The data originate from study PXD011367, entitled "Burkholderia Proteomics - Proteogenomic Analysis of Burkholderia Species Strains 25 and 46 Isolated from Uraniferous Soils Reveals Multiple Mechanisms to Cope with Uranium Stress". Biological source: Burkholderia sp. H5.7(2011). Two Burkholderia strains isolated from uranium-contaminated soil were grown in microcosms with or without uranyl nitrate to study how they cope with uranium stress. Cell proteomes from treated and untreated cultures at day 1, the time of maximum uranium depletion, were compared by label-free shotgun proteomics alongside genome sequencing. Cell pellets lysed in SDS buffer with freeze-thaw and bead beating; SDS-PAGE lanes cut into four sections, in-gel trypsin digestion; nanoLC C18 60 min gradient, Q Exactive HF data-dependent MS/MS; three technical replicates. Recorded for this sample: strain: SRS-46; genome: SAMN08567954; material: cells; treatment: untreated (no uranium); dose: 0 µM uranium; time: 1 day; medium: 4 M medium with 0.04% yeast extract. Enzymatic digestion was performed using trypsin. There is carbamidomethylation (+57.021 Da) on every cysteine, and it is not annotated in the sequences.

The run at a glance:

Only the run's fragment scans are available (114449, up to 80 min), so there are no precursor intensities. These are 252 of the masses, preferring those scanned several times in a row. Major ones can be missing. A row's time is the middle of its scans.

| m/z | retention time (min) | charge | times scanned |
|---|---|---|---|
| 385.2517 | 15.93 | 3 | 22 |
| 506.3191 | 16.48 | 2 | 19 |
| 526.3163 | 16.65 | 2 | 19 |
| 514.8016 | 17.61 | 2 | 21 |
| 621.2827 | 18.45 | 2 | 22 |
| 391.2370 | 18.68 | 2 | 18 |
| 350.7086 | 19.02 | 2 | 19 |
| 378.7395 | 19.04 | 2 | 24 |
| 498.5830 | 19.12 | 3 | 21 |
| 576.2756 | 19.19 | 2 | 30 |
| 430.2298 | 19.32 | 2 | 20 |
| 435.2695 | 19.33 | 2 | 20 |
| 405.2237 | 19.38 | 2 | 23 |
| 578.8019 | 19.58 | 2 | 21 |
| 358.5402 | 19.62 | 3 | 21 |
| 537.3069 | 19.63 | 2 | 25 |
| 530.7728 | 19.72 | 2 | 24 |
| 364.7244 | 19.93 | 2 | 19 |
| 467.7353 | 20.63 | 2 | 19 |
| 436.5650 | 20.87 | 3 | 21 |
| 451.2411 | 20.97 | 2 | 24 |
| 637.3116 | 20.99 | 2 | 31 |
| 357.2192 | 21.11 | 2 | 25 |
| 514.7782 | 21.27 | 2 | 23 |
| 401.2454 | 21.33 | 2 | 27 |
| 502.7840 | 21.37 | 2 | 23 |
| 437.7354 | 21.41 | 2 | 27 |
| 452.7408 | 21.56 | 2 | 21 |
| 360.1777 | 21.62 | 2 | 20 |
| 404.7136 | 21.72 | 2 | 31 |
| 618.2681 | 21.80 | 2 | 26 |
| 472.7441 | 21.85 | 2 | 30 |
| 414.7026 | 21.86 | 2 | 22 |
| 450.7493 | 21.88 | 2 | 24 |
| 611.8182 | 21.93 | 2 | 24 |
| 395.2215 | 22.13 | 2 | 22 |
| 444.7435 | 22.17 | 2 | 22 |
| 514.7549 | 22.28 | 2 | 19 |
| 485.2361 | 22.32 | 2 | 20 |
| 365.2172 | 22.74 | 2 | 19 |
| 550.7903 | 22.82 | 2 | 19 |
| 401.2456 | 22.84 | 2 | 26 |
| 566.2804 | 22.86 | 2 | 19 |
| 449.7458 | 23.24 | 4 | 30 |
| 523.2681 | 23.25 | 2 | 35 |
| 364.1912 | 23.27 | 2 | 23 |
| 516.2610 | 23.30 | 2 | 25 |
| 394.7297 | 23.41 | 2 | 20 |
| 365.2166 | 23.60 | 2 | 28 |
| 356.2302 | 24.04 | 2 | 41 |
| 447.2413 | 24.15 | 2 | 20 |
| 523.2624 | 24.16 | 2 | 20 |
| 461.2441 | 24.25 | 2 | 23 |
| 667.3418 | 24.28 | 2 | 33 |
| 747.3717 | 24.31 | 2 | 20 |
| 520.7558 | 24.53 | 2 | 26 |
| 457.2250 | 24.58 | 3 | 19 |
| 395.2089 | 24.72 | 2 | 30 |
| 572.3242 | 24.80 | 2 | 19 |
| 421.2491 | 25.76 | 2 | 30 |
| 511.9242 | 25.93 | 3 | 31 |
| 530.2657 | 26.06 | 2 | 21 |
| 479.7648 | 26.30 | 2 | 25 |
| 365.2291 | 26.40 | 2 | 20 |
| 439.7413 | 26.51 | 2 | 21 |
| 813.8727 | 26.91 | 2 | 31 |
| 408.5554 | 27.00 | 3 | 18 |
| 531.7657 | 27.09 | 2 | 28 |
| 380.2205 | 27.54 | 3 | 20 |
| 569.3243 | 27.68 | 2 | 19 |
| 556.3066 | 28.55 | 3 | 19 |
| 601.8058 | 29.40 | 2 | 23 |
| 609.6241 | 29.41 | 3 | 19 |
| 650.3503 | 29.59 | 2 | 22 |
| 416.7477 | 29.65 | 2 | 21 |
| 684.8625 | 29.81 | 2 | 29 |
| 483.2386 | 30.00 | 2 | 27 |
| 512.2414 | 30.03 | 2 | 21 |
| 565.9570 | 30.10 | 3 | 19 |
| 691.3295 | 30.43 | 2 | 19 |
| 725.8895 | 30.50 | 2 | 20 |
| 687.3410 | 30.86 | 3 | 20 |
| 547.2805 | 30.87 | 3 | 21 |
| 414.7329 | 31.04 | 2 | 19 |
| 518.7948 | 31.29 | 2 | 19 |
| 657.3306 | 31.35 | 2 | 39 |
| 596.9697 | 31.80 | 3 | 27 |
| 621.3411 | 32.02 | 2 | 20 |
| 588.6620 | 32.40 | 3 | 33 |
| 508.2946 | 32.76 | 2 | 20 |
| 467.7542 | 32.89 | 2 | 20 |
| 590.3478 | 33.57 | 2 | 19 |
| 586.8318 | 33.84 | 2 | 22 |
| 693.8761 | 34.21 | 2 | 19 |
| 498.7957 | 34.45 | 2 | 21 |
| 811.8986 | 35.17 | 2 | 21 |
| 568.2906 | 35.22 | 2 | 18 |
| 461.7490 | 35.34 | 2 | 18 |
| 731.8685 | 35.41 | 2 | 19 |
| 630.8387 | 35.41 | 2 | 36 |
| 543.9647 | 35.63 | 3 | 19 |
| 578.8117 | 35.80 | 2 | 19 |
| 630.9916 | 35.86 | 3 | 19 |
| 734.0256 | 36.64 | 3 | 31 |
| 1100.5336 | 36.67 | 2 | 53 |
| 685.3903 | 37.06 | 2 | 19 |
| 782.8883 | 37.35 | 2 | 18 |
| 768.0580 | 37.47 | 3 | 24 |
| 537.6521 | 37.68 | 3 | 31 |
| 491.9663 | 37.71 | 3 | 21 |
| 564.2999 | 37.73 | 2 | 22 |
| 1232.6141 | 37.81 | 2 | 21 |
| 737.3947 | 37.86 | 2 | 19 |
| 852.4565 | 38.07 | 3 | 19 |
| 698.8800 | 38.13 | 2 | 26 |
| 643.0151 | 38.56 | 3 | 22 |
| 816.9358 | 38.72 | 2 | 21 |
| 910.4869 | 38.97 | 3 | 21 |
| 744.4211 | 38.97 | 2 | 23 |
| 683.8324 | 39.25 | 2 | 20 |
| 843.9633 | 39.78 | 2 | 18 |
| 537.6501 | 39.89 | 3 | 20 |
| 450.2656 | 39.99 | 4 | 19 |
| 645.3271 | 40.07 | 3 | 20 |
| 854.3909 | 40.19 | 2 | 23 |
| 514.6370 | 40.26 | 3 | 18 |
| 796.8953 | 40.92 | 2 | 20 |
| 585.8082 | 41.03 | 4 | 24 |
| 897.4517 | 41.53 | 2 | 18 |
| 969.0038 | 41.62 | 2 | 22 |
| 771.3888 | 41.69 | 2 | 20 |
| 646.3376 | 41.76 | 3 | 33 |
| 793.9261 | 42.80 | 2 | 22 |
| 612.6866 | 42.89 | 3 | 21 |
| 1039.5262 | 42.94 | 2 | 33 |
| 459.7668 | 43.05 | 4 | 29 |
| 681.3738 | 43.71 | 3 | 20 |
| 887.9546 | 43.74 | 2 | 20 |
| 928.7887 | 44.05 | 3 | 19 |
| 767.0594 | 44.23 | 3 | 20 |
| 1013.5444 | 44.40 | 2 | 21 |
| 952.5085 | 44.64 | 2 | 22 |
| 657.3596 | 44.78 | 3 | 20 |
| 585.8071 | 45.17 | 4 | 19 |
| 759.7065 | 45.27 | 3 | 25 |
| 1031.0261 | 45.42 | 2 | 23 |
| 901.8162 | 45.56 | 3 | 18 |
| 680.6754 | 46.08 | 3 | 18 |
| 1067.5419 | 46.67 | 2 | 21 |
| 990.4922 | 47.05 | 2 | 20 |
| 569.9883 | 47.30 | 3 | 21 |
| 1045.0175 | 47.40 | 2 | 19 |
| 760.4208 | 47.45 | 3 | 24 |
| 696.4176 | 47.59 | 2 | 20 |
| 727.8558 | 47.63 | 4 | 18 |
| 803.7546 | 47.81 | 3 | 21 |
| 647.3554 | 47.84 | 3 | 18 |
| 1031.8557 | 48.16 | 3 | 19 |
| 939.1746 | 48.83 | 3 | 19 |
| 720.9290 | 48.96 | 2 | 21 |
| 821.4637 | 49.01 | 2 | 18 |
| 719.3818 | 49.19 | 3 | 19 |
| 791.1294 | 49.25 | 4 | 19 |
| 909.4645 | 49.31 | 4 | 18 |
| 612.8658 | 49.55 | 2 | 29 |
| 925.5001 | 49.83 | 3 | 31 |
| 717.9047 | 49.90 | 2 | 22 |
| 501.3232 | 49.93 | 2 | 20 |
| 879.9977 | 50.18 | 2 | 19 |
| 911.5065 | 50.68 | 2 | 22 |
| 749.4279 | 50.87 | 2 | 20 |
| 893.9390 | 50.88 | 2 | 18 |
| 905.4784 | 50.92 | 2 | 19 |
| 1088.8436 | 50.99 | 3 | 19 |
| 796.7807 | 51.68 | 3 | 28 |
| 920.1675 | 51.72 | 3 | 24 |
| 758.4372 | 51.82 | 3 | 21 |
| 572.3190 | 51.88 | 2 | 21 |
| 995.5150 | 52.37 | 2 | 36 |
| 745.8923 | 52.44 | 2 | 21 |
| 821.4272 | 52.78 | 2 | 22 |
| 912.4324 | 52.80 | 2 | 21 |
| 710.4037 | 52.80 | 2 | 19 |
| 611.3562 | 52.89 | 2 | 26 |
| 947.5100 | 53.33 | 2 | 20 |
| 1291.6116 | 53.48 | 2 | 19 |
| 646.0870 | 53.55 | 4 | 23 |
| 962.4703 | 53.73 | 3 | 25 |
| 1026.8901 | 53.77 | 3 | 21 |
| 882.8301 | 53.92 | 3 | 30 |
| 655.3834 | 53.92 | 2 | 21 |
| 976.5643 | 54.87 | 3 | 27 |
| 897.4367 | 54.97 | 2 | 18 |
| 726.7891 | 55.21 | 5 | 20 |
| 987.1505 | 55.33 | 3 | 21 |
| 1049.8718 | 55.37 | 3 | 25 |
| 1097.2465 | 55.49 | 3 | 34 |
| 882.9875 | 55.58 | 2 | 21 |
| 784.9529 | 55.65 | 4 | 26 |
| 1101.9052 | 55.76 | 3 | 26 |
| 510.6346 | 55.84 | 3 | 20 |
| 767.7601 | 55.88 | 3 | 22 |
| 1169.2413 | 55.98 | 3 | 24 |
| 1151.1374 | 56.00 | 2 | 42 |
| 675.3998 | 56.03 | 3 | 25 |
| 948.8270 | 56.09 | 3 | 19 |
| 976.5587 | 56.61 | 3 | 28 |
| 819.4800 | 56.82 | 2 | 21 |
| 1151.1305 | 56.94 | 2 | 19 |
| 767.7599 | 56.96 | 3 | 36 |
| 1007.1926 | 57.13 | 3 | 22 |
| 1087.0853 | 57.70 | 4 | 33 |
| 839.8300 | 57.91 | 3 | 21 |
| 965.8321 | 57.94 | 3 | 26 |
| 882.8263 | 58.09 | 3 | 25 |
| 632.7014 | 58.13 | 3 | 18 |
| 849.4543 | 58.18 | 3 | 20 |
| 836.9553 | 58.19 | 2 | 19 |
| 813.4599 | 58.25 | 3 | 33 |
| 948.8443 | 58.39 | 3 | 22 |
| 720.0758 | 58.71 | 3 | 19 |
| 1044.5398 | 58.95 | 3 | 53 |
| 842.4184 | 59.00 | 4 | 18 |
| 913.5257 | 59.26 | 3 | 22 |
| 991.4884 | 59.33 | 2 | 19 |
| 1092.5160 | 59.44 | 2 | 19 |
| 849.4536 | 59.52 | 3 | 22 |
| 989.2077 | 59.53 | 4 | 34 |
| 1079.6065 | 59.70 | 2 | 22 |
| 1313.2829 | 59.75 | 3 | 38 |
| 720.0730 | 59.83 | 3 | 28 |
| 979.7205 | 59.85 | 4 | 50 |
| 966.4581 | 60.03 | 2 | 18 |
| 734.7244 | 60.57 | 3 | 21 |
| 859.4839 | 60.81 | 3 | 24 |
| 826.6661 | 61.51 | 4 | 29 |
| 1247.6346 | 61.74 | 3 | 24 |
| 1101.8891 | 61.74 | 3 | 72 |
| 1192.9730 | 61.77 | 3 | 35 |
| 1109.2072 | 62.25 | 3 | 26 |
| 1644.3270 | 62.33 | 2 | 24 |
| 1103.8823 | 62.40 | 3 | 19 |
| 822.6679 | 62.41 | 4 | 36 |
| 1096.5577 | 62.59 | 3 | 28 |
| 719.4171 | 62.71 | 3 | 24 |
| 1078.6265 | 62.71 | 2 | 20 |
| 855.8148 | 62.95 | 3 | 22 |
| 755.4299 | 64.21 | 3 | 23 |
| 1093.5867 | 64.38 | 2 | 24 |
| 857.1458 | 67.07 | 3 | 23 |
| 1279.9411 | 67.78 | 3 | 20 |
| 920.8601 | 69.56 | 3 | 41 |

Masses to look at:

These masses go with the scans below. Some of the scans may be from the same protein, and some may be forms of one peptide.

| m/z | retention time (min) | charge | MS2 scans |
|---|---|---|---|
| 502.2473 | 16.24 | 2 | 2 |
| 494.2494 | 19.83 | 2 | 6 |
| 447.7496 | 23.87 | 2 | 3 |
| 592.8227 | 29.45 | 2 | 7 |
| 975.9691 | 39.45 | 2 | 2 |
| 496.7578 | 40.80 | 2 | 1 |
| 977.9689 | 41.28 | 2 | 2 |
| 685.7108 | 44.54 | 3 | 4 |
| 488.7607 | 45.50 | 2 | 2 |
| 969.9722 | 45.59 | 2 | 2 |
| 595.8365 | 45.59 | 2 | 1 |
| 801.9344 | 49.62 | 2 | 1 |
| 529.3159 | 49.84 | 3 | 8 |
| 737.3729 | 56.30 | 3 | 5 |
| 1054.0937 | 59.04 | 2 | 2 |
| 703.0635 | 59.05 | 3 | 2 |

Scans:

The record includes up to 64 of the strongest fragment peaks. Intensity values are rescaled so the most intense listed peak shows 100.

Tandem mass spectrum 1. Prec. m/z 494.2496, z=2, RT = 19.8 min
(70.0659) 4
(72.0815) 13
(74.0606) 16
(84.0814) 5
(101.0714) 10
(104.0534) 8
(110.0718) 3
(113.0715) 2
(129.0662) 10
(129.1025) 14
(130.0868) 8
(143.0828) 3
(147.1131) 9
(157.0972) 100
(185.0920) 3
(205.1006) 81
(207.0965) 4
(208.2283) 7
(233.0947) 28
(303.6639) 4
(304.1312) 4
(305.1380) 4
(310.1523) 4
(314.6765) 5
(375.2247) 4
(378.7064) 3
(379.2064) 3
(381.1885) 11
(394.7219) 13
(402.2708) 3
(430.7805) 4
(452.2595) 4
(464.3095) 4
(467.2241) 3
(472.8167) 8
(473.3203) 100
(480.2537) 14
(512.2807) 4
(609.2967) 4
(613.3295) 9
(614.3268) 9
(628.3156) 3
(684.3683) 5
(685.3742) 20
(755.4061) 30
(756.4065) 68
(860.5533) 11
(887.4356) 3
First choice: TMAATHVEK (very high, 99%)
Source protein: Ribonucleoside-diphosphate reductase (WK53_14700, A0AAW3N9J5, Burkholderia ubonensis)
Ion assignments:
(70.0659) 4 (?)
(72.0815) 13 (immonium V)
(74.0606) 16 (a1)
(84.0814) 5 (immonium K-NH3)
(101.0714) 10 (?)
(104.0534) 8 (immonium M)
(110.0718) 3 (immonium H)
(113.0715) 2 (?)
(129.0662) 10 (?)
(129.1025) 14 (y1-H2O)
(130.0868) 8 (y1-NH3)
(143.0828) 3 (?)
(147.1131) 9 (y1)
(157.0972) 100 (?)
(185.0920) 3 (?)
(205.1006) 81 (a2)
(207.0965) 4 (?)
(208.2283) 7 (?)
(233.0947) 28 (b2)
(303.6639) 4 (?)
(304.1312) 4 (b3)
(305.1380) 4 (?)
(310.1523) 4 (internal ATH)
(314.6765) 5 (?)
(375.2247) 4 (y3)
(378.7064) 3 (?)
(379.2064) 3 (?)
(381.1885) 11 (internal AATH)
(394.7219) 13 (?)
(402.2708) 3 (?)
(430.7805) 4 (?)
(452.2595) 4 (?)
(464.3095) 4 (?)
(467.2241) 3 (internal THVE)
(472.8167) 8 (?)
(473.3203) 100 (?)
(480.2537) 14 (?)
(512.2807) 4 (y4)
(609.2967) 4 (?)
(613.3295) 9 (y5)
(614.3268) 9 (?)
(628.3156) 3 (?)
(684.3683) 5 (y6)
(685.3742) 20 (?)
(755.4061) 30 (y7)
(756.4065) 68 (?)
(860.5533) 11 (?)
(887.4356) 3 (?)

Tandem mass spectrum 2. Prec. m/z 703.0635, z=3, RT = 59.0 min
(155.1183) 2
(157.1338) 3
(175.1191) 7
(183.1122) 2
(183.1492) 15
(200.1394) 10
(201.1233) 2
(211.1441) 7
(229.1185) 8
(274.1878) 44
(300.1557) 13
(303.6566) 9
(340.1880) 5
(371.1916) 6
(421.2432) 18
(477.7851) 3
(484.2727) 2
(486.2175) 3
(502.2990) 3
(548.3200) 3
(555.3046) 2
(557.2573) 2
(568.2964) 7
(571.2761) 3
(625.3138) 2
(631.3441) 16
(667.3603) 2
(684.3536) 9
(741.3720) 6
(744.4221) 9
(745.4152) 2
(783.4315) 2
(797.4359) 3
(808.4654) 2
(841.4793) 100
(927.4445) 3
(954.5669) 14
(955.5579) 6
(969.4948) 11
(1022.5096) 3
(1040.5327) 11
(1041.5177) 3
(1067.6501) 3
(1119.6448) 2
First choice: LDALAAELGDALLPLELDVR (very high, 99%)
Source protein: NAD(P)-dependent oxidoreductase (C5615_32005, A0A2S8I9P9, Burkholderia cepacia)
Ion assignments:
(155.1183) 2 (?)
(157.1338) 3 (?)
(175.1191) 7 (y1)
(183.1122) 2 (?)
(183.1492) 15 (internal LP-CO)
(200.1394) 10 (?)
(201.1233) 2 (a2)
(211.1441) 7 (internal LP)
(229.1185) 8 (b2)
(274.1878) 44 (y2)
(300.1557) 13 (b3)
(303.6566) 9 (?)
(340.1880) 5 (internal PLE)
(371.1916) 6 (internal DALA)
(421.2432) 18 (y7++)
(477.7851) 3 (y8++)
(484.2727) 2 (b5)
(486.2175) 3 (?)
(502.2990) 3 (y4)
(548.3200) 3 (?)
(555.3046) 2 (b6)
(557.2573) 2 (?)
(568.2964) 7 (internal PLELD)
(571.2761) 3 (?)
(625.3138) 2 (?)
(631.3441) 16 (y5)
(667.3603) 2 (?)
(684.3536) 9 (b7)
(741.3720) 6 (?)
(744.4221) 9 (y6)
(745.4152) 2 (?)
(783.4315) 2 (?)
(797.4359) 3 (b8)
(808.4654) 2 (?)
(841.4793) 100 (y7)
(927.4445) 3 (?)
(954.5669) 14 (y8)
(955.5579) 6 (?)
(969.4948) 11 (b10)
(1022.5096) 3 (b11-H2O)
(1040.5327) 11 (b11)
(1041.5177) 3 (?)
(1067.6501) 3 (y9)
(1119.6448) 2 (?)

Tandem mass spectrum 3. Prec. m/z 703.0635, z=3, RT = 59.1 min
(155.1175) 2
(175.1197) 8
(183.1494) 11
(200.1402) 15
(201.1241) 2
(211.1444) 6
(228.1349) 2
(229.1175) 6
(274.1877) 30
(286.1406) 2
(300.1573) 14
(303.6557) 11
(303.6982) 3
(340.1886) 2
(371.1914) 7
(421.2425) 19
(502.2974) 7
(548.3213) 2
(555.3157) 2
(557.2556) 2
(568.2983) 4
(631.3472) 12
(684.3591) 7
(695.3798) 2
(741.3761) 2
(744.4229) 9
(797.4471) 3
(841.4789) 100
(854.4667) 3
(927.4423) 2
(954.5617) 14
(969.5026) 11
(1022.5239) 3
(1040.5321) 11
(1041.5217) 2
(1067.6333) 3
Same precursor as scan 2 and at about the same time. Shared peaks include scan 2's y2, y4, y5, y6, y7, y7++, y8 and y9.
First choice: LDALAAELGDALLPLELDVR (very high, 99%)
Source protein: NAD(P)-dependent oxidoreductase (C5615_32005, A0A2S8I9P9, Burkholderia cepacia)
Ion assignments:
(155.1175) 2 (?)
(175.1197) 8 (y1)
(183.1494) 11 (internal LP-CO)
(200.1402) 15 (?)
(201.1241) 2 (a2)
(211.1444) 6 (internal LP)
(228.1349) 2 (?)
(229.1175) 6 (b2)
(274.1877) 30 (y2)
(286.1406) 2 (internal LGD)
(300.1573) 14 (b3)
(303.6557) 11 (?)
(303.6982) 3 (?)
(340.1886) 2 (internal PLE)
(371.1914) 7 (internal DALA)
(421.2425) 19 (y7++)
(502.2974) 7 (y4)
(548.3213) 2 (?)
(555.3157) 2 (b6)
(557.2556) 2 (?)
(568.2983) 4 (internal PLELD)
(631.3472) 12 (y5)
(684.3591) 7 (b7)
(695.3798) 2 (?)
(741.3761) 2 (?)
(744.4229) 9 (y6)
(797.4471) 3 (b8)
(841.4789) 100 (y7)
(854.4667) 3 (b9)
(927.4423) 2 (?)
(954.5617) 14 (y8)
(969.5026) 11 (b10)
(1022.5239) 3 (b11-H2O)
(1040.5321) 11 (b11)
(1041.5217) 2 (?)
(1067.6333) 3 (y9)

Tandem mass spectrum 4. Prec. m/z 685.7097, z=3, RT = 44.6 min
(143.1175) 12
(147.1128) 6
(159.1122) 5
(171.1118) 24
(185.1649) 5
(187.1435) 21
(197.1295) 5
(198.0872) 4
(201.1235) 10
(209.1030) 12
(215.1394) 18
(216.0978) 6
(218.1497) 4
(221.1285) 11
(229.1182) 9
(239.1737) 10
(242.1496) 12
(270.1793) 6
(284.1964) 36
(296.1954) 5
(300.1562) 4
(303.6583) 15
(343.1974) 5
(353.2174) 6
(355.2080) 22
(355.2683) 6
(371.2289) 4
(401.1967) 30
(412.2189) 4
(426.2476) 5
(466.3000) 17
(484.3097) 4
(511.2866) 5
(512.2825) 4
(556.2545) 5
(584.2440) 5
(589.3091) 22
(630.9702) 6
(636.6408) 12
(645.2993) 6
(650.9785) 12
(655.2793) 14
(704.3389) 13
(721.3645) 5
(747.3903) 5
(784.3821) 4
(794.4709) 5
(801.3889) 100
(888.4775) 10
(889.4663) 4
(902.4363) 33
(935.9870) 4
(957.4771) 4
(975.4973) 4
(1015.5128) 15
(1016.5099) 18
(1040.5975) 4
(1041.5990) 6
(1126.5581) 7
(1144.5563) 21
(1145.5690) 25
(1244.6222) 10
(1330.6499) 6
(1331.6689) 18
First choice: IGIVTIQSVELTPDYAHAK (very high, 99%)
Source protein: Ribosome-binding factor A (rbfA, A0AA89CDM1, Burkholderia cepacia)
Ion assignments:
(143.1175) 12 (a2)
(147.1128) 6 (y1)
(159.1122) 5 (?)
(171.1118) 24 (b2)
(185.1649) 5 (?)
(187.1435) 21 (internal TI-CO)
(197.1295) 5 (internal TI-H2O)
(198.0872) 4 (internal QS-H2O)
(201.1235) 10 (y2-NH3)
(209.1030) 12 (internal AH)
(215.1394) 18 (internal TI)
(216.0978) 6 (internal QS)
(218.1497) 4 (y2)
(221.1285) 11 (?)
(229.1182) 9 (internal VE)
(239.1737) 10 (?)
(242.1496) 12 (internal IQ)
(270.1793) 6 (internal GIV)
(284.1964) 36 (b3)
(296.1954) 5 (?)
(300.1562) 4 (?)
(303.6583) 15 (?)
(343.1974) 5 (internal TIQ)
(353.2174) 6 (?)
(355.2080) 22 (y3)
(355.2683) 6 (?)
(371.2289) 4 (internal GIVT)
(401.1967) 30 (y7++)
(412.2189) 4 (?)
(426.2476) 5 (y4)
(466.3000) 17 (b5-H2O)
(484.3097) 4 (b5)
(511.2866) 5 (?)
(512.2825) 4 (?)
(556.2545) 5 (?)
(584.2440) 5 (internal PDYAH)
(589.3091) 22 (y5)
(630.9702) 6 (?)
(636.6408) 12 (?)
(645.2993) 6 (?)
(650.9785) 12 (?)
(655.2793) 14 (internal PDYAHA)
(704.3389) 13 (y6)
(721.3645) 5 (?)
(747.3903) 5 (?)
(784.3821) 4 (?)
(794.4709) 5 (b8-H2O)
(801.3889) 100 (y7)
(888.4775) 10 (?)
(889.4663) 4 (?)
(902.4363) 33 (y8)
(935.9870) 4 (?)
(957.4771) 4 (?)
(975.4973) 4 (?)
(1015.5128) 15 (y9)
(1016.5099) 18 (y9 isotope)
(1040.5975) 4 (b10)
(1041.5990) 6 (?)
(1126.5581) 7 (y10-H2O)
(1144.5563) 21 (y10)
(1145.5690) 25 (y10 isotope)
(1244.6222) 10 (?)
(1330.6499) 6 (y12)
(1331.6689) 18 (?)

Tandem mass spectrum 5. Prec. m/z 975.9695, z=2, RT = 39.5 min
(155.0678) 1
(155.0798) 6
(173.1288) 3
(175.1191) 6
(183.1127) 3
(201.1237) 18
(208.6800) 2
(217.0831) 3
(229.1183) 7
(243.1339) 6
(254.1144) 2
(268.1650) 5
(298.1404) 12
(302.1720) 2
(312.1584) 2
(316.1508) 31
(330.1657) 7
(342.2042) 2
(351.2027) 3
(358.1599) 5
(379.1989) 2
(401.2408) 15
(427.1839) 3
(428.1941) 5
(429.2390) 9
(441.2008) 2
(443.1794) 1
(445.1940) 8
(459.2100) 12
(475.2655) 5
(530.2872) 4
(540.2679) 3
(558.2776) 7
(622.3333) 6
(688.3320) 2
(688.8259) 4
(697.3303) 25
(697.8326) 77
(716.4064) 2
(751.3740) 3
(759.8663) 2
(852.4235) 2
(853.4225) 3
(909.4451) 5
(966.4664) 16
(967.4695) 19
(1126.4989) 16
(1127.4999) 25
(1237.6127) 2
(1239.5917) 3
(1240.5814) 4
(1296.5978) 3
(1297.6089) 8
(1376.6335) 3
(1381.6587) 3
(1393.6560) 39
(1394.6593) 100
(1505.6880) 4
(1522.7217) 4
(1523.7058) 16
First choice: VTDIEPGLCGGTEFSNVR (very high, 99%)
Source protein: NAD(P)-dependent oxidoreductase (C5615_32005, A0A2S8I9P9, Burkholderia cepacia)
Ion assignments:
(155.0678) 1 (?)
(155.0798) 6 (?)
(173.1288) 3 (a2)
(175.1191) 6 (y1)
(183.1127) 3 (b2-H2O)
(201.1237) 18 (b2)
(208.6800) 2 (?)
(217.0831) 3 (internal TD)
(229.1183) 7 (internal DI)
(243.1339) 6 (internal IE)
(254.1144) 2 (?)
(268.1650) 5 (internal PGL)
(298.1404) 12 (b3-H2O)
(302.1720) 2 (?)
(312.1584) 2 (internal TDI-H2O)
(316.1508) 31 (b3)
(330.1657) 7 (internal TDI)
(342.2042) 2 (?)
(351.2027) 3 (?)
(358.1599) 5 (internal DIE)
(379.1989) 2 (?)
(401.2408) 15 (a4)
(427.1839) 3 (?)
(428.1941) 5 (internal PGLC)
(429.2390) 9 (b4)
(441.2008) 2 (?)
(443.1794) 1 (?)
(445.1940) 8 (?)
(459.2100) 12 (internal TDIE)
(475.2655) 5 (y4)
(530.2872) 4 (a5)
(540.2679) 3 (b5-H2O)
(558.2776) 7 (b5)
(622.3333) 6 (y5)
(688.3320) 2 (y13-H2O++)
(688.8259) 4 (y13-NH3++)
(697.3303) 25 (y13++)
(697.8326) 77 (?)
(716.4064) 2 (?)
(751.3740) 3 (y6)
(759.8663) 2 (?)
(852.4235) 2 (y7)
(853.4225) 3 (?)
(909.4451) 5 (y8)
(966.4664) 16 (y9)
(967.4695) 19 (?)
(1126.4989) 16 (y10)
(1127.4999) 25 (?)
(1237.6127) 2 (?)
(1239.5917) 3 (y11)
(1240.5814) 4 (?)
(1296.5978) 3 (y12)
(1297.6089) 8 (?)
(1376.6335) 3 (y13-NH3)
(1381.6587) 3 (?)
(1393.6560) 39 (y13)
(1394.6593) 100 (?)
(1505.6880) 4 (?)
(1522.7217) 4 (?)
(1523.7058) 16 (?)

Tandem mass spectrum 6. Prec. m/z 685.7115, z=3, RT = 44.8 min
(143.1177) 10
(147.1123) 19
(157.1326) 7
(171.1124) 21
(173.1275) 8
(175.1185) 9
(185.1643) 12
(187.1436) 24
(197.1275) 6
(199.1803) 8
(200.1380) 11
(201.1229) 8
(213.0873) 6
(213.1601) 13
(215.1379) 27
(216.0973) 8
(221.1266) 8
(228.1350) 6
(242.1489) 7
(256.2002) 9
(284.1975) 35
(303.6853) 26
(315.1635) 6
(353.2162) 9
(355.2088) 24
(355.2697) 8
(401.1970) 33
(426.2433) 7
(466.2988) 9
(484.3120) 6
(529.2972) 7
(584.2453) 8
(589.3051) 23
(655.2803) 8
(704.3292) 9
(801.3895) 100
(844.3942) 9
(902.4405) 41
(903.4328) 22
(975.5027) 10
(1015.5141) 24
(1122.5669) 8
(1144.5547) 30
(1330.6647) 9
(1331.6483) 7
The same precursor as scan 4 and at about the same time. The peaks in common include that scan's y5, y6, y7, y7++, y8, y9, y10 and y12.
First choice: IGIVTIQSVELTPDYAHAK (very high, 99%)
Source protein: Ribosome-binding factor A (rbfA, A0AA89CDM1, Burkholderia cepacia)
Ion assignments:
(143.1177) 10 (a2)
(147.1123) 19 (y1)
(157.1326) 7 (?)
(171.1124) 21 (b2)
(173.1275) 8 (?)
(175.1185) 9 (?)
(185.1643) 12 (internal IV-CO)
(187.1436) 24 (internal TI-CO)
(197.1275) 6 (internal TI-H2O)
(199.1803) 8 (?)
(200.1380) 11 (y2-H2O)
(201.1229) 8 (y2-NH3)
(213.0873) 6 (internal PD)
(213.1601) 13 (internal IV)
(215.1379) 27 (internal TI)
(216.0973) 8 (internal QS)
(221.1266) 8 (?)
(228.1350) 6 (?)
(242.1489) 7 (internal IQ)
(256.2002) 9 (a3)
(284.1975) 35 (b3)
(303.6853) 26 (?)
(315.1635) 6 (internal QSV)
(353.2162) 9 (?)
(355.2088) 24 (y3)
(355.2697) 8 (?)
(401.1970) 33 (y7++)
(426.2433) 7 (y4)
(466.2988) 9 (b5-H2O)
(484.3120) 6 (b5)
(529.2972) 7 (?)
(584.2453) 8 (internal PDYAH)
(589.3051) 23 (y5)
(655.2803) 8 (internal PDYAHA)
(704.3292) 9 (y6)
(801.3895) 100 (y7)
(844.3942) 9 (?)
(902.4405) 41 (y8)
(903.4328) 22 (?)
(975.5027) 10 (?)
(1015.5141) 24 (y9)
(1122.5669) 8 (?)
(1144.5547) 30 (y10)
(1330.6647) 9 (y12)
(1331.6483) 7 (?)

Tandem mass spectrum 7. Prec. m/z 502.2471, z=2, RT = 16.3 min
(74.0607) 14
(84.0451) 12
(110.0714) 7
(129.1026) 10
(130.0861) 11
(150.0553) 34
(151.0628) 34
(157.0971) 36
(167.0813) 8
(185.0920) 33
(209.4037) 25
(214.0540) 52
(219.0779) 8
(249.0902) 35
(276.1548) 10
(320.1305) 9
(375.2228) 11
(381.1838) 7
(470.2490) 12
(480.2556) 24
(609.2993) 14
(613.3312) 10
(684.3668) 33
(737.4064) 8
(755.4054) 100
Against scan 1, this peptide measures about 16.00 Da heavier. Shared peaks include scan 1's y3, y5, y6 and y7. Moved by the same mass: scan 1's b2 to 249.0902, b3 to 320.1305.
First choice: TM(+15.99)AATHVEK (very high, 99%)
Source protein: Ribonucleoside-diphosphate reductase (WK53_14700, A0AAW3N9J5, Burkholderia ubonensis)
Ion assignments:
(74.0607) 14 (a1)
(84.0451) 12 (immonium E-H2O)
(110.0714) 7 (immonium H)
(129.1026) 10 (y1-H2O)
(130.0861) 11 (y1-NH3)
(150.0553) 34 (?)
(151.0628) 34 (?)
(157.0971) 36 (?)
(167.0813) 8 (?)
(185.0920) 33 (b2-CH4SO)
(209.4037) 25 (?)
(214.0540) 52 (?)
(219.0779) 8 (internal M(+15.99)A)
(249.0902) 35 (b2)
(276.1548) 10 (y2)
(320.1305) 9 (b3)
(375.2228) 11 (y3)
(381.1838) 7 (?)
(470.2490) 12 (precursor-CH4SO++)
(480.2556) 24 (?)
(609.2993) 14 (?)
(613.3312) 10 (y5)
(684.3668) 33 (y6)
(737.4064) 8 (?)
(755.4054) 100 (y7)

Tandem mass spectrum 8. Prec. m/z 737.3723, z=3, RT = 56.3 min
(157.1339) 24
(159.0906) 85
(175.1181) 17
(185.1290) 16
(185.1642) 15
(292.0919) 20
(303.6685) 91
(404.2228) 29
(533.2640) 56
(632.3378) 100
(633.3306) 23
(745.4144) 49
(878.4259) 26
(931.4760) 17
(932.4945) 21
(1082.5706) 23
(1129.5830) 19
First choice: AIYATAFEVDPTWLVEAASR (high, 90%)
Source protein: Ribonucleoside-diphosphate reductase (WK53_14700, A0AAW3N9J5, Burkholderia ubonensis)
Ion assignments:
(157.1339) 24 (a2)
(159.0906) 85 (immonium W)
(175.1181) 17 (y1)
(185.1290) 16 (b2)
(185.1642) 15 (?)
(292.0919) 20 (?)
(303.6685) 91 (?)
(404.2228) 29 (y4)
(533.2640) 56 (y5)
(632.3378) 100 (y6)
(633.3306) 23 (?)
(745.4144) 49 (y7)
(878.4259) 26 (?)
(931.4760) 17 (?)
(932.4945) 21 (?)
(1082.5706) 23 (?)
(1129.5830) 19 (y10)

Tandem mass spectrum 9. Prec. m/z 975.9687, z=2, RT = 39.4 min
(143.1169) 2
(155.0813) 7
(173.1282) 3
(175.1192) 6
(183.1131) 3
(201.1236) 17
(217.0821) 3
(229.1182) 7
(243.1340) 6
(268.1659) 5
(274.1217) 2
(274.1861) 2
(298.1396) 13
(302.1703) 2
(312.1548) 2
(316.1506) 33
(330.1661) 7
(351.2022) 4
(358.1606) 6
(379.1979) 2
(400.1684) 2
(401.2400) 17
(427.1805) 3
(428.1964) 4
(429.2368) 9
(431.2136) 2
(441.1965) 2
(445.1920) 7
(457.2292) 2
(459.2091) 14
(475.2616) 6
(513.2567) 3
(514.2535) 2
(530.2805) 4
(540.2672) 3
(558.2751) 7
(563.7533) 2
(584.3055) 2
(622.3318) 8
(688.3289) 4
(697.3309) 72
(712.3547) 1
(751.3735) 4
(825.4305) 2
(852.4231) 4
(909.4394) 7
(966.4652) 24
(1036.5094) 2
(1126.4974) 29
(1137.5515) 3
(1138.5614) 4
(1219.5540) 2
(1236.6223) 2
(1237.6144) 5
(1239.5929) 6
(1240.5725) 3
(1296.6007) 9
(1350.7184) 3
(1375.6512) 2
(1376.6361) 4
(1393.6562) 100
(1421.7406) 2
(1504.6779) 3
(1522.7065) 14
The same precursor as scan 5 and at about the same time. Recurring here: scan 5's y6, y7, y8, y9, y10, y12, y13 and y13++.
First choice: VTDIEPGLCGGTEFSNVR (very high, 99%)
Source protein: NAD(P)-dependent oxidoreductase (C5615_32005, A0A2S8I9P9, Burkholderia cepacia)
Ion assignments:
(143.1169) 2 (?)
(155.0813) 7 (internal PG)
(173.1282) 3 (a2)
(175.1192) 6 (y1)
(183.1131) 3 (b2-H2O)
(201.1236) 17 (b2)
(217.0821) 3 (internal TD)
(229.1182) 7 (internal DI)
(243.1340) 6 (internal IE)
(268.1659) 5 (internal PGL)
(274.1217) 2 (internal LC)
(274.1861) 2 (y2)
(298.1396) 13 (b3-H2O)
(302.1703) 2 (?)
(312.1548) 2 (internal TDI-H2O)
(316.1506) 33 (b3)
(330.1661) 7 (internal TDI)
(351.2022) 4 (?)
(358.1606) 6 (internal DIE)
(379.1979) 2 (?)
(400.1684) 2 (?)
(401.2400) 17 (a4)
(427.1805) 3 (?)
(428.1964) 4 (internal PGLC)
(429.2368) 9 (b4)
(431.2136) 2 (?)
(441.1965) 2 (?)
(445.1920) 7 (?)
(457.2292) 2 (?)
(459.2091) 14 (internal TDIE)
(475.2616) 6 (y4)
(513.2567) 3 (?)
(514.2535) 2 (?)
(530.2805) 4 (a5)
(540.2672) 3 (b5-H2O)
(558.2751) 7 (b5)
(563.7533) 2 (y10++)
(584.3055) 2 (?)
(622.3318) 8 (y5)
(688.3289) 4 (y13-H2O++)
(697.3309) 72 (y13++)
(712.3547) 1 (b7)
(751.3735) 4 (y6)
(825.4305) 2 (b8)
(852.4231) 4 (y7)
(909.4394) 7 (y8)
(966.4652) 24 (y9)
(1036.5094) 2 (?)
(1126.4974) 29 (y10)
(1137.5515) 3 (?)
(1138.5614) 4 (?)
(1219.5540) 2 (?)
(1236.6223) 2 (?)
(1237.6144) 5 (?)
(1239.5929) 6 (?)
(1240.5725) 3 (?)
(1296.6007) 9 (y12)
(1350.7184) 3 (?)
(1375.6512) 2 (y13-H2O)
(1376.6361) 4 (y13-NH3)
(1393.6562) 100 (y13)
(1421.7406) 2 (?)
(1504.6779) 3 (y14-H2O)
(1522.7065) 14 (y14)

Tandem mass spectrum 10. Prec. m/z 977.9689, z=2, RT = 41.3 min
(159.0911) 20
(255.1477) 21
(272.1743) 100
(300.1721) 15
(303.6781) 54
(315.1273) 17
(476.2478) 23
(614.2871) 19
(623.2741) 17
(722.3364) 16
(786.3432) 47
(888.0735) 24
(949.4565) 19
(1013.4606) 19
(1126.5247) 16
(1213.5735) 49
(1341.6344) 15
First choice: WIDQAQSLNIYM(+15.99)GGASGK (high, 90%)
Source protein: Ribonucleoside-diphosphate reductase (WK53_14700, A0AAW3N9J5, Burkholderia ubonensis)
Ion assignments:
(159.0911) 20 (immonium W)
(255.1477) 21 (?)
(272.1743) 100 (a2)
(300.1721) 15 (b2)
(303.6781) 54 (?)
(315.1273) 17 (internal DQA)
(476.2478) 23 (y6)
(614.2871) 19 (b5)
(623.2741) 17 (y7)
(722.3364) 16 (y8-CH4SO)
(786.3432) 47 (y8)
(888.0735) 24 (?)
(949.4565) 19 (?)
(1013.4606) 19 (y10)
(1126.5247) 16 (?)
(1213.5735) 49 (y12)
(1341.6344) 15 (y13)

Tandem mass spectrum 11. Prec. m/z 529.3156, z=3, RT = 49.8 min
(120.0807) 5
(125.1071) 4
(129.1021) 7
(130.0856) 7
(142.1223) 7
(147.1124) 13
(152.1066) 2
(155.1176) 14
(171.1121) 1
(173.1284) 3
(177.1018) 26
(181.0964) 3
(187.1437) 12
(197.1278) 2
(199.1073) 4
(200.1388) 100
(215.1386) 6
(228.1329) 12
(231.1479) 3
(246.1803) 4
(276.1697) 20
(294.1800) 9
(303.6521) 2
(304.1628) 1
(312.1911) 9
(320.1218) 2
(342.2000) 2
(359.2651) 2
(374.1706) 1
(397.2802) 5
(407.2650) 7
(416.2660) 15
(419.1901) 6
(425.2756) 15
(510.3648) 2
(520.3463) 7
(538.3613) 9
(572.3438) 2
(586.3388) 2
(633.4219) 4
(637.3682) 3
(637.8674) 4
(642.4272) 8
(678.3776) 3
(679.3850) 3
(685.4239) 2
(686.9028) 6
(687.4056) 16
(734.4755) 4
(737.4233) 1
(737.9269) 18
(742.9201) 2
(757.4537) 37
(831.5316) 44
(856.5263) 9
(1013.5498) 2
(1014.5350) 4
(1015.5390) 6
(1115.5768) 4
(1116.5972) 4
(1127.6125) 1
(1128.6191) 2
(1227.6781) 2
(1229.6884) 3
First choice: unidentified

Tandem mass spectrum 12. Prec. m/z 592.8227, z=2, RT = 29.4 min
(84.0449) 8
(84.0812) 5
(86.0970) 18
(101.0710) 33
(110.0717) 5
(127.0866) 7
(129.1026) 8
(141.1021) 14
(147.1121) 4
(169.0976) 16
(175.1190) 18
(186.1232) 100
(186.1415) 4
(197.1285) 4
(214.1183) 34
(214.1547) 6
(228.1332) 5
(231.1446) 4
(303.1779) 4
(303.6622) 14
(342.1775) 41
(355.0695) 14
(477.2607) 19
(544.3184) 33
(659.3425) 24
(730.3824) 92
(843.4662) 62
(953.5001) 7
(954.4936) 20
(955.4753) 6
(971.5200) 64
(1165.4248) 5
First choice: NVQIADQIQR (very high, 99%)
Source protein: Ribosome-binding factor A (rbfA, A0AA89CDM1, Burkholderia cepacia)
Ion assignments:
(84.0449) 8 (immonium Q-NH3)
(84.0812) 5 (?)
(86.0970) 18 (immonium L/I)
(101.0710) 33 (immonium Q)
(110.0717) 5 (?)
(127.0866) 7 (?)
(129.1026) 8 (?)
(141.1021) 14 (?)
(147.1121) 4 (?)
(169.0976) 16 (?)
(175.1190) 18 (y1)
(186.1232) 100 (a2)
(186.1415) 4 (?)
(197.1285) 4 (?)
(214.1183) 34 (b2)
(214.1547) 6 (?)
(228.1332) 5 (internal VQ)
(231.1446) 4 (?)
(303.1779) 4 (y2)
(303.6622) 14 (?)
(342.1775) 41 (b3)
(355.0695) 14 (?)
(477.2607) 19 (y8-H2O++)
(544.3184) 33 (y4)
(659.3425) 24 (y5)
(730.3824) 92 (y6)
(843.4662) 62 (y7)
(953.5001) 7 (y8-H2O)
(954.4936) 20 (y8-NH3)
(955.4753) 6 (?)
(971.5200) 64 (y8)
(1165.4248) 5 (?)

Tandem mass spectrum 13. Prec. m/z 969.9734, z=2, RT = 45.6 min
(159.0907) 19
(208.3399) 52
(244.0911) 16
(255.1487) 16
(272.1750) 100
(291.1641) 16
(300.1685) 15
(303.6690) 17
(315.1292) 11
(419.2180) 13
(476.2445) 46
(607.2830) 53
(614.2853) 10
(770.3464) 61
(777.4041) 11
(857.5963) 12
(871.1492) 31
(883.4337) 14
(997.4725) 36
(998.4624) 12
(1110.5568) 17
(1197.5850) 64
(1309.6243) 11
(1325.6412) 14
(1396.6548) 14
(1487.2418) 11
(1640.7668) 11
Compared with scan 10, the neutral mass is about 15.99 Da lighter. The peaks in common include that scan's b2, b5 and y6. Shifted by that mass: scan 10's y7 to 607.2830, y8 to 770.3464, y10 to 997.4725, y12 to 1197.5850, y13 to 1325.6412.
First choice: WIDQAQSLNIYMGGASGK (very high, 99%)
Source protein: Ribonucleoside-diphosphate reductase (WK53_14700, A0AAW3N9J5, Burkholderia ubonensis)
Ion assignments:
(159.0907) 19 (immonium W)
(208.3399) 52 (?)
(244.0911) 16 (internal DQ)
(255.1487) 16 (?)
(272.1750) 100 (a2)
(291.1641) 16 (y3)
(300.1685) 15 (b2)
(303.6690) 17 (?)
(315.1292) 11 (internal DQA)
(419.2180) 13 (y5)
(476.2445) 46 (y6)
(607.2830) 53 (y7)
(614.2853) 10 (b5)
(770.3464) 61 (y8)
(777.4041) 11 (?)
(857.5963) 12 (?)
(871.1492) 31 (?)
(883.4337) 14 (y9)
(997.4725) 36 (y10)
(998.4624) 12 (?)
(1110.5568) 17 (y11)
(1197.5850) 64 (y12)
(1309.6243) 11 (?)
(1325.6412) 14 (y13)
(1396.6548) 14 (?)
(1487.2418) 11 (?)
(1640.7668) 11 (?)

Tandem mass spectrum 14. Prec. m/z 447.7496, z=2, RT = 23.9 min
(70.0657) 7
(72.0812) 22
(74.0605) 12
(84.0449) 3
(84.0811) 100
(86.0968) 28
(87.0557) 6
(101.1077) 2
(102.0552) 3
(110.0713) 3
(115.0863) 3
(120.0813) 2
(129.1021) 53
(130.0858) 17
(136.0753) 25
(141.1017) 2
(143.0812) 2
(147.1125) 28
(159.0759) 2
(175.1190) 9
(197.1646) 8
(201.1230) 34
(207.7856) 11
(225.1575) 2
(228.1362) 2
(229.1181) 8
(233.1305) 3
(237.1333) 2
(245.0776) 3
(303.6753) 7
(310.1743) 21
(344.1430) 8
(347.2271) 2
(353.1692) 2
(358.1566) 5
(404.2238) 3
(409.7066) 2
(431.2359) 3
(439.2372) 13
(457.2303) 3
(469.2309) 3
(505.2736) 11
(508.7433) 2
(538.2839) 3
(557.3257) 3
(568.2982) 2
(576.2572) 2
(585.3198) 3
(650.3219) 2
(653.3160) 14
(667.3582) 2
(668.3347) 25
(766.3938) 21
First choice: KLDEVYK (very high, 99%)
Source protein: Ribonucleoside-diphosphate reductase (WK53_14700, A0AAW3N9J5, Burkholderia ubonensis)
Ion assignments:
(70.0657) 7 (?)
(72.0812) 22 (immonium V)
(74.0605) 12 (?)
(84.0449) 3 (immonium E-H2O)
(84.0811) 100 (immonium K-NH3)
(86.0968) 28 (immonium L/I)
(87.0557) 6 (?)
(101.1077) 2 (a1)
(102.0552) 3 (immonium E)
(110.0713) 3 (?)
(115.0863) 3 (?)
(120.0813) 2 (?)
(129.1021) 53 (y1-H2O)
(130.0858) 17 (y1-NH3)
(136.0753) 25 (immonium Y)
(141.1017) 2 (?)
(143.0812) 2 (?)
(147.1125) 28 (y1)
(159.0759) 2 (?)
(175.1190) 9 (?)
(197.1646) 8 (?)
(201.1230) 34 (?)
(207.7856) 11 (?)
(225.1575) 2 (b2-NH3)
(228.1362) 2 (?)
(229.1181) 8 (?)
(233.1305) 3 (?)
(237.1333) 2 (?)
(245.0776) 3 (?)
(303.6753) 7 (?)
(310.1743) 21 (y2)
(344.1430) 8 (internal DEV)
(347.2271) 2 (?)
(353.1692) 2 (?)
(358.1566) 5 (internal LDE)
(404.2238) 3 (?)
(409.7066) 2 (?)
(431.2359) 3 (?)
(439.2372) 13 (precursor-NH3++)
(457.2303) 3 (internal LDEV)
(469.2309) 3 (b4-NH3)
(505.2736) 11 (?)
(508.7433) 2 (?)
(538.2839) 3 (y4)
(557.3257) 3 (a5)
(568.2982) 2 (b5-NH3)
(576.2572) 2 (?)
(585.3198) 3 (b5)
(650.3219) 2 (?)
(653.3160) 14 (y5)
(667.3582) 2 (?)
(668.3347) 25 (?)
(766.3938) 21 (y6)

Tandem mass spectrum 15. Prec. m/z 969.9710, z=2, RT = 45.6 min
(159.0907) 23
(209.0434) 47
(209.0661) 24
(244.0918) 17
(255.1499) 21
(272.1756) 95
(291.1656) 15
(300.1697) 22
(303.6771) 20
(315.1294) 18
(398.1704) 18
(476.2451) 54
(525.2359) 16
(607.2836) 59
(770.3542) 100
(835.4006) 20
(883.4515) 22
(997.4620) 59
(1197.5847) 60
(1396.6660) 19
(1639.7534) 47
The same precursor as scan 13 and at about the same time. The peaks in common include that scan's b2, y3, y6, y7, y8, y9, y10 and y12.
First choice: WIDQAQSLNIYMGGASGK (very high, 99%)
Source protein: Ribonucleoside-diphosphate reductase (WK53_14700, A0AAW3N9J5, Burkholderia ubonensis)
Ion assignments:
(159.0907) 23 (immonium W)
(209.0434) 47 (?)
(209.0661) 24 (?)
(244.0918) 17 (internal DQ)
(255.1499) 21 (?)
(272.1756) 95 (a2)
(291.1656) 15 (y3)
(300.1697) 22 (b2)
(303.6771) 20 (?)
(315.1294) 18 (internal DQA)
(398.1704) 18 (?)
(476.2451) 54 (y6)
(525.2359) 16 (b4-H2O)
(607.2836) 59 (y7)
(770.3542) 100 (y8)
(835.4006) 20 (?)
(883.4515) 22 (y9)
(997.4620) 59 (y10)
(1197.5847) 60 (y12)
(1396.6660) 19 (y14)
(1639.7534) 47 (y16)

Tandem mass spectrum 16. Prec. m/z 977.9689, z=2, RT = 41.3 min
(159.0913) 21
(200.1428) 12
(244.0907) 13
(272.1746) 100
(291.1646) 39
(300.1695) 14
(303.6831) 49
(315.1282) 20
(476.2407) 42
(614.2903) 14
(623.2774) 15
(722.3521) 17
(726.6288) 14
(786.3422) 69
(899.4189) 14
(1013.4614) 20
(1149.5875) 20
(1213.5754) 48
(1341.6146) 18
Same precursor as scan 10 and at about the same time. Shared peaks include that scan's b2, b5, y6, y7, y8, y10, y12 and y13.
First choice: WIDQAQSLNIYM(+15.99)GGASGK (very high, 99%)
Source protein: Ribonucleoside-diphosphate reductase (WK53_14700, A0AAW3N9J5, Burkholderia ubonensis)
Ion assignments:
(159.0913) 21 (immonium W)
(200.1428) 12 (?)
(244.0907) 13 (internal DQ)
(272.1746) 100 (a2)
(291.1646) 39 (y3)
(300.1695) 14 (b2)
(303.6831) 49 (?)
(315.1282) 20 (internal DQA)
(476.2407) 42 (y6)
(614.2903) 14 (b5)
(623.2774) 15 (y7)
(722.3521) 17 (?)
(726.6288) 14 (?)
(786.3422) 69 (y8)
(899.4189) 14 (y9)
(1013.4614) 20 (y10)
(1149.5875) 20 (y12-CH4SO)
(1213.5754) 48 (y12)
(1341.6146) 18 (y13)

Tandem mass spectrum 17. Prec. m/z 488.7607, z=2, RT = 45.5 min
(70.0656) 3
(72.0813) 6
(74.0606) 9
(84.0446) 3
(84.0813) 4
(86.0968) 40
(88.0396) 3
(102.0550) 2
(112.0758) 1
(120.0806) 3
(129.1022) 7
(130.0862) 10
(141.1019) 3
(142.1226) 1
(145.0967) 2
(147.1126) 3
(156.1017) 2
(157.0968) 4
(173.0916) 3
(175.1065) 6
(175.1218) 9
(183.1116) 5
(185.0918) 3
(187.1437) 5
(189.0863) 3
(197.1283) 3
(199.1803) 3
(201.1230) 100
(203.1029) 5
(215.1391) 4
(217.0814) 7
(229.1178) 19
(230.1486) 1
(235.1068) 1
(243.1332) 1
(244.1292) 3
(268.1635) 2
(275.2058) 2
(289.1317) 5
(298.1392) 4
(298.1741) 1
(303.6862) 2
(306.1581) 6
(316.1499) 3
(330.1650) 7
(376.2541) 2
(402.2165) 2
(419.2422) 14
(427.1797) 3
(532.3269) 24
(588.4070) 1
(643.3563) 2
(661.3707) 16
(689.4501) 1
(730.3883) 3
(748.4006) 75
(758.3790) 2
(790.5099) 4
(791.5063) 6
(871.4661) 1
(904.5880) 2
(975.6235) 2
First choice: DLSELIMR (very high, 99%)
Source protein: Ribosome-binding factor A (rbfA, A0AA89CDM1, Burkholderia cepacia)
Ion assignments:
(70.0656) 3 (?)
(72.0813) 6 (?)
(74.0606) 9 (?)
(84.0446) 3 (immonium E-H2O)
(84.0813) 4 (?)
(86.0968) 40 (immonium L/I)
(88.0396) 3 (a1)
(102.0550) 2 (immonium E)
(112.0758) 1 (?)
(120.0806) 3 (?)
(129.1022) 7 (?)
(130.0862) 10 (?)
(141.1019) 3 (?)
(142.1226) 1 (?)
(145.0967) 2 (?)
(147.1126) 3 (?)
(156.1017) 2 (?)
(157.0968) 4 (?)
(173.0916) 3 (?)
(175.1065) 6 (?)
(175.1218) 9 (?)
(183.1116) 5 (?)
(185.0918) 3 (?)
(187.1437) 5 (?)
(189.0863) 3 (internal SE-CO)
(197.1283) 3 (?)
(199.1803) 3 (?)
(201.1230) 100 (a2)
(203.1029) 5 (?)
(215.1391) 4 (internal EL-CO)
(217.0814) 7 (internal SE)
(229.1178) 19 (b2)
(230.1486) 1 (?)
(235.1068) 1 (?)
(243.1332) 1 (internal EL)
(244.1292) 3 (?)
(268.1635) 2 (?)
(275.2058) 2 (?)
(289.1317) 5 (y2-NH3)
(298.1392) 4 (b3-H2O)
(298.1741) 1 (?)
(303.6862) 2 (?)
(306.1581) 6 (y2)
(316.1499) 3 (b3)
(330.1650) 7 (internal LSE)
(376.2541) 2 (?)
(402.2165) 2 (y3-NH3)
(419.2422) 14 (y3)
(427.1797) 3 (b4-H2O)
(532.3269) 24 (y4)
(588.4070) 1 (?)
(643.3563) 2 (y5-H2O)
(661.3707) 16 (y5)
(689.4501) 1 (?)
(730.3883) 3 (y6-H2O)
(748.4006) 75 (y6)
(758.3790) 2 (?)
(790.5099) 4 (?)
(791.5063) 6 (?)
(871.4661) 1 (?)
(904.5880) 2 (?)
(975.6235) 2 (?)

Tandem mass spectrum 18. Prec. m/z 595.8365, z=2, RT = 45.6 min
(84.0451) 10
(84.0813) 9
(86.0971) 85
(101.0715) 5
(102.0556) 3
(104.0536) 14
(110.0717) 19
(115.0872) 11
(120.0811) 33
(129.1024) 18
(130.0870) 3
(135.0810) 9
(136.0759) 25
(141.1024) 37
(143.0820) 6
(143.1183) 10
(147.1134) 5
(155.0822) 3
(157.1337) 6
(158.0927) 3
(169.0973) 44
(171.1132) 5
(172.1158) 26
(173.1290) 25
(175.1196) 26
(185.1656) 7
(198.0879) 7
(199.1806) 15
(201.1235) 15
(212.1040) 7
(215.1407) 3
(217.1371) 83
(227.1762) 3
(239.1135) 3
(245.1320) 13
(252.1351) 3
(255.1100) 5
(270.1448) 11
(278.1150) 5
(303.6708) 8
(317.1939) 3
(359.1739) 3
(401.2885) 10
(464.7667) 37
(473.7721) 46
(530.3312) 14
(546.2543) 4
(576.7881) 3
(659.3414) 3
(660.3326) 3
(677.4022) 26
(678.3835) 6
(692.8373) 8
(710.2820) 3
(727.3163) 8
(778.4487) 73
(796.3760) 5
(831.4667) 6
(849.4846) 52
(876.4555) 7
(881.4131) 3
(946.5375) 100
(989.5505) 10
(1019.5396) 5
First choice: MLPATFELIR (very high, 99%)
Source protein: Cyclic pyranopterin monophosphate synthase (moaC, A0A1B4LFV4, Burkholderia ubonensis)
Ion assignments:
(84.0451) 10 (immonium E-H2O)
(84.0813) 9 (?)
(86.0971) 85 (immonium L/I)
(101.0715) 5 (?)
(102.0556) 3 (immonium E)
(104.0536) 14 (immonium M)
(110.0717) 19 (?)
(115.0872) 11 (?)
(120.0811) 33 (immonium F)
(129.1024) 18 (?)
(130.0870) 3 (?)
(135.0810) 9 (?)
(136.0759) 25 (?)
(141.1024) 37 (internal PA-CO)
(143.0820) 6 (?)
(143.1183) 10 (?)
(147.1134) 5 (?)
(155.0822) 3 (?)
(157.1337) 6 (?)
(158.0927) 3 (y1-NH3)
(169.0973) 44 (internal PA)
(171.1132) 5 (?)
(172.1158) 26 (?)
(173.1290) 25 (?)
(175.1196) 26 (y1)
(185.1656) 7 (?)
(198.0879) 7 (?)
(199.1806) 15 (internal LI-CO)
(201.1235) 15 (?)
(212.1040) 7 (?)
(215.1407) 3 (?)
(217.1371) 83 (a2)
(227.1762) 3 (internal LI)
(239.1135) 3 (?)
(245.1320) 13 (b2)
(252.1351) 3 (internal PAT-H2O)
(255.1100) 5 (?)
(270.1448) 11 (internal PAT)
(278.1150) 5 (?)
(303.6708) 8 (?)
(317.1939) 3 (?)
(359.1739) 3 (?)
(401.2885) 10 (y3)
(464.7667) 37 (y8-H2O++)
(473.7721) 46 (y8++)
(530.3312) 14 (y4)
(546.2543) 4 (internal PATFE)
(576.7881) 3 (?)
(659.3414) 3 (internal PATFEL)
(660.3326) 3 (?)
(677.4022) 26 (y5)
(678.3835) 6 (?)
(692.8373) 8 (?)
(710.2820) 3 (?)
(727.3163) 8 (?)
(778.4487) 73 (y6)
(796.3760) 5 (?)
(831.4667) 6 (y7-H2O)
(849.4846) 52 (y7)
(876.4555) 7 (?)
(881.4131) 3 (?)
(946.5375) 100 (y8)
(989.5505) 10 (?)
(1019.5396) 5 (?)

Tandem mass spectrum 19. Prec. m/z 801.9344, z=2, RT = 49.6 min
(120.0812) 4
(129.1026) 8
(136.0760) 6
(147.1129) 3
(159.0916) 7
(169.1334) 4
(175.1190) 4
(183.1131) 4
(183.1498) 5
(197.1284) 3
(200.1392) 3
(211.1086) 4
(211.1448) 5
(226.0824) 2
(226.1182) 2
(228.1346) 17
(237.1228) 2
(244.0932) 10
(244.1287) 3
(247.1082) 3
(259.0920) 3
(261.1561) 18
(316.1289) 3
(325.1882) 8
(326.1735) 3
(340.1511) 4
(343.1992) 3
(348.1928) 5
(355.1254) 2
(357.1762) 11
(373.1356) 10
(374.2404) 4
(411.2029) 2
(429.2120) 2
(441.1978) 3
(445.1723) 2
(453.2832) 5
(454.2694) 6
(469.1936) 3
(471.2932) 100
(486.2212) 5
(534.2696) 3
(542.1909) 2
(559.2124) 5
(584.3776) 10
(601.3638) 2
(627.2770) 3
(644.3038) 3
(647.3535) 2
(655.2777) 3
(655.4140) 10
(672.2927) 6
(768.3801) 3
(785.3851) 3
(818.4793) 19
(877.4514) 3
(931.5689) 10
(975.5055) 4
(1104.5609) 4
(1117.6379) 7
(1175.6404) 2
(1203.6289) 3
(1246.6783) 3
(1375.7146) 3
First choice: no peptide assigned

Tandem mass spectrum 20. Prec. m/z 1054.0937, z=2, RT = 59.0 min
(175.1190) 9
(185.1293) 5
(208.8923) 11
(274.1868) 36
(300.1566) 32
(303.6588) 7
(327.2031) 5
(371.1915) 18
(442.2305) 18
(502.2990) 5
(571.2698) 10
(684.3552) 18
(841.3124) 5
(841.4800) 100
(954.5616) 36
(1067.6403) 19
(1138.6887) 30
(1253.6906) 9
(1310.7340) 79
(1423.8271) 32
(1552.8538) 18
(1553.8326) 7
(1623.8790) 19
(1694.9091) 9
The same neutral mass as scan 2, at another charge and at about the same time. Shared peaks include scan 2's b3, b7, y1, y2, y4, y7, y8 and y9.
First choice: LDALAAELGDALLPLELDVR (very high, 99%)
Source protein: NAD(P)-dependent oxidoreductase (C5615_32005, A0A2S8I9P9, Burkholderia cepacia)
Ion assignments:
(175.1190) 9 (y1)
(185.1293) 5 (internal AL)
(208.8923) 11 (?)
(274.1868) 36 (y2)
(300.1566) 32 (b3)
(303.6588) 7 (?)
(327.2031) 5 (internal ALAA)
(371.1915) 18 (internal DALA)
(442.2305) 18 (?)
(502.2990) 5 (y4)
(571.2698) 10 (?)
(684.3552) 18 (b7)
(841.3124) 5 (?)
(841.4800) 100 (y7)
(954.5616) 36 (y8)
(1067.6403) 19 (y9)
(1138.6887) 30 (y10)
(1253.6906) 9 (y11)
(1310.7340) 79 (y12)
(1423.8271) 32 (y13)
(1552.8538) 18 (y14)
(1553.8326) 7 (?)
(1623.8790) 19 (y15)
(1694.9091) 9 (y16)

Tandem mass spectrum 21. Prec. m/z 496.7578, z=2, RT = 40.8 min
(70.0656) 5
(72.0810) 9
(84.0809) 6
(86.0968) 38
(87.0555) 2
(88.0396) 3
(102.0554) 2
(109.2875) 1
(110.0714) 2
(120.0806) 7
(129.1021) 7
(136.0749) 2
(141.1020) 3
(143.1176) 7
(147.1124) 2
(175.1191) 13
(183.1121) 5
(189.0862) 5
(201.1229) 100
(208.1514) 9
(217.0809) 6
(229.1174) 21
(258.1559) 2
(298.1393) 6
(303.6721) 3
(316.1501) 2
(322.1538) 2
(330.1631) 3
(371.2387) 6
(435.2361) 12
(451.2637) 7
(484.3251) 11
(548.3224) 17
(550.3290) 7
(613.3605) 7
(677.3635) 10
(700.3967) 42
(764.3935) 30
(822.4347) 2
Compared with scan 17, this peptide measures about 15.99 Da heavier. Shared peaks include scan 17's b2 and b3. Shifted by that mass: scan 17's y2 to 322.1538, y3 to 435.2361, y4 to 548.3224, y5 to 677.3635, y6 to 764.3935.
First choice: DLSELIM(+15.99)R (very high, 99%)
Source protein: Ribosome-binding factor A (rbfA, A0AA89CDM1, Burkholderia cepacia)
Ion assignments:
(70.0656) 5 (?)
(72.0810) 9 (?)
(84.0809) 6 (?)
(86.0968) 38 (immonium L/I)
(87.0555) 2 (?)
(88.0396) 3 (a1)
(102.0554) 2 (immonium E)
(109.2875) 1 (?)
(110.0714) 2 (?)
(120.0806) 7 (?)
(129.1021) 7 (?)
(136.0749) 2 (?)
(141.1020) 3 (?)
(143.1176) 7 (?)
(147.1124) 2 (?)
(175.1191) 13 (y1)
(183.1121) 5 (?)
(189.0862) 5 (internal SE-CO)
(201.1229) 100 (a2)
(208.1514) 9 (?)
(217.0809) 6 (internal SE)
(229.1174) 21 (b2)
(258.1559) 2 (y2-CH4SO)
(298.1393) 6 (b3-H2O)
(303.6721) 3 (?)
(316.1501) 2 (b3)
(322.1538) 2 (y2)
(330.1631) 3 (internal LSE)
(371.2387) 6 (y3-CH4SO)
(435.2361) 12 (y3)
(451.2637) 7 (?)
(484.3251) 11 (y4-CH4SO)
(548.3224) 17 (y4)
(550.3290) 7 (?)
(613.3605) 7 (?)
(677.3635) 10 (y5)
(700.3967) 42 (y6-CH4SO)
(764.3935) 30 (y6)
(822.4347) 2 (?)

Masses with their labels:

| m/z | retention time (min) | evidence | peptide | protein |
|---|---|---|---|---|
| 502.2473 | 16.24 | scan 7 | TM(+15.99)AATHVEK | Ribonucleoside-diphosphate reductase (A0AAW3N9J5) |
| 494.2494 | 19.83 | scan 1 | TMAATHVEK | Ribonucleoside-diphosphate reductase (A0AAW3N9J5) |
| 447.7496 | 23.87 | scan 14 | KLDEVYK | Ribonucleoside-diphosphate reductase (A0AAW3N9J5) |
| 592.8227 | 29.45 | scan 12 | NVQIADQIQR | rbfA |
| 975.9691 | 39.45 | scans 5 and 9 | VTDIEPGLCGGTEFSNVR | NAD(P)-dependent oxidoreductase (A0A2S8I9P9) |
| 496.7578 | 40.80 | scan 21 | DLSELIM(+15.99)R | rbfA |
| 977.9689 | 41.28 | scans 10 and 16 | WIDQAQSLNIYM(+15.99)GGASGK | Ribonucleoside-diphosphate reductase (A0AAW3N9J5) |
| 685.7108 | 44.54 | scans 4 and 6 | IGIVTIQSVELTPDYAHAK | rbfA |
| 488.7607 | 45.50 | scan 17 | DLSELIMR | rbfA |
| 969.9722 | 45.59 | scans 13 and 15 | WIDQAQSLNIYMGGASGK | Ribonucleoside-diphosphate reductase (A0AAW3N9J5) |
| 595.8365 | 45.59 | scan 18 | MLPATFELIR | moaC |
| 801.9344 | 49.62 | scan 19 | unknown | - |
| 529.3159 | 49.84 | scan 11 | unknown | - |
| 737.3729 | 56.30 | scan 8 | AIYATAFEVDPTWLVEAASR | Ribonucleoside-diphosphate reductase (A0AAW3N9J5) |
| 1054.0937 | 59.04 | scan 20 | LDALAAELGDALLPLELDVR | NAD(P)-dependent oxidoreductase (A0A2S8I9P9) |
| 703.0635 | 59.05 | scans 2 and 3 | LDALAAELGDALLPLELDVR | NAD(P)-dependent oxidoreductase (A0A2S8I9P9) |

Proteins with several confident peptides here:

- Scans 1, 7, 8, 10, 13, 14, 15 and 16: 4 peptides of Ribonucleoside-diphosphate reductase (WK53_14700, A0AAW3N9J5, Burkholderia ubonensis). These scans cover residues 852-871, 875-899 and 914-922 of its 990 residues.
- Scans 2, 3, 5, 9 and 20: 2 peptides of NAD(P)-dependent oxidoreductase (C5615_32005, A0A2S8I9P9, Burkholderia cepacia). These scans cover residues 37-56 and 172-189 of its 248 residues.
- Scans 4, 6, 12, 17 and 21: 3 peptides of Ribosome-binding factor A (rbfA, A0AA89CDM1, Burkholderia cepacia). These scans cover residues 11-28 and 35-53 of its 132 residues.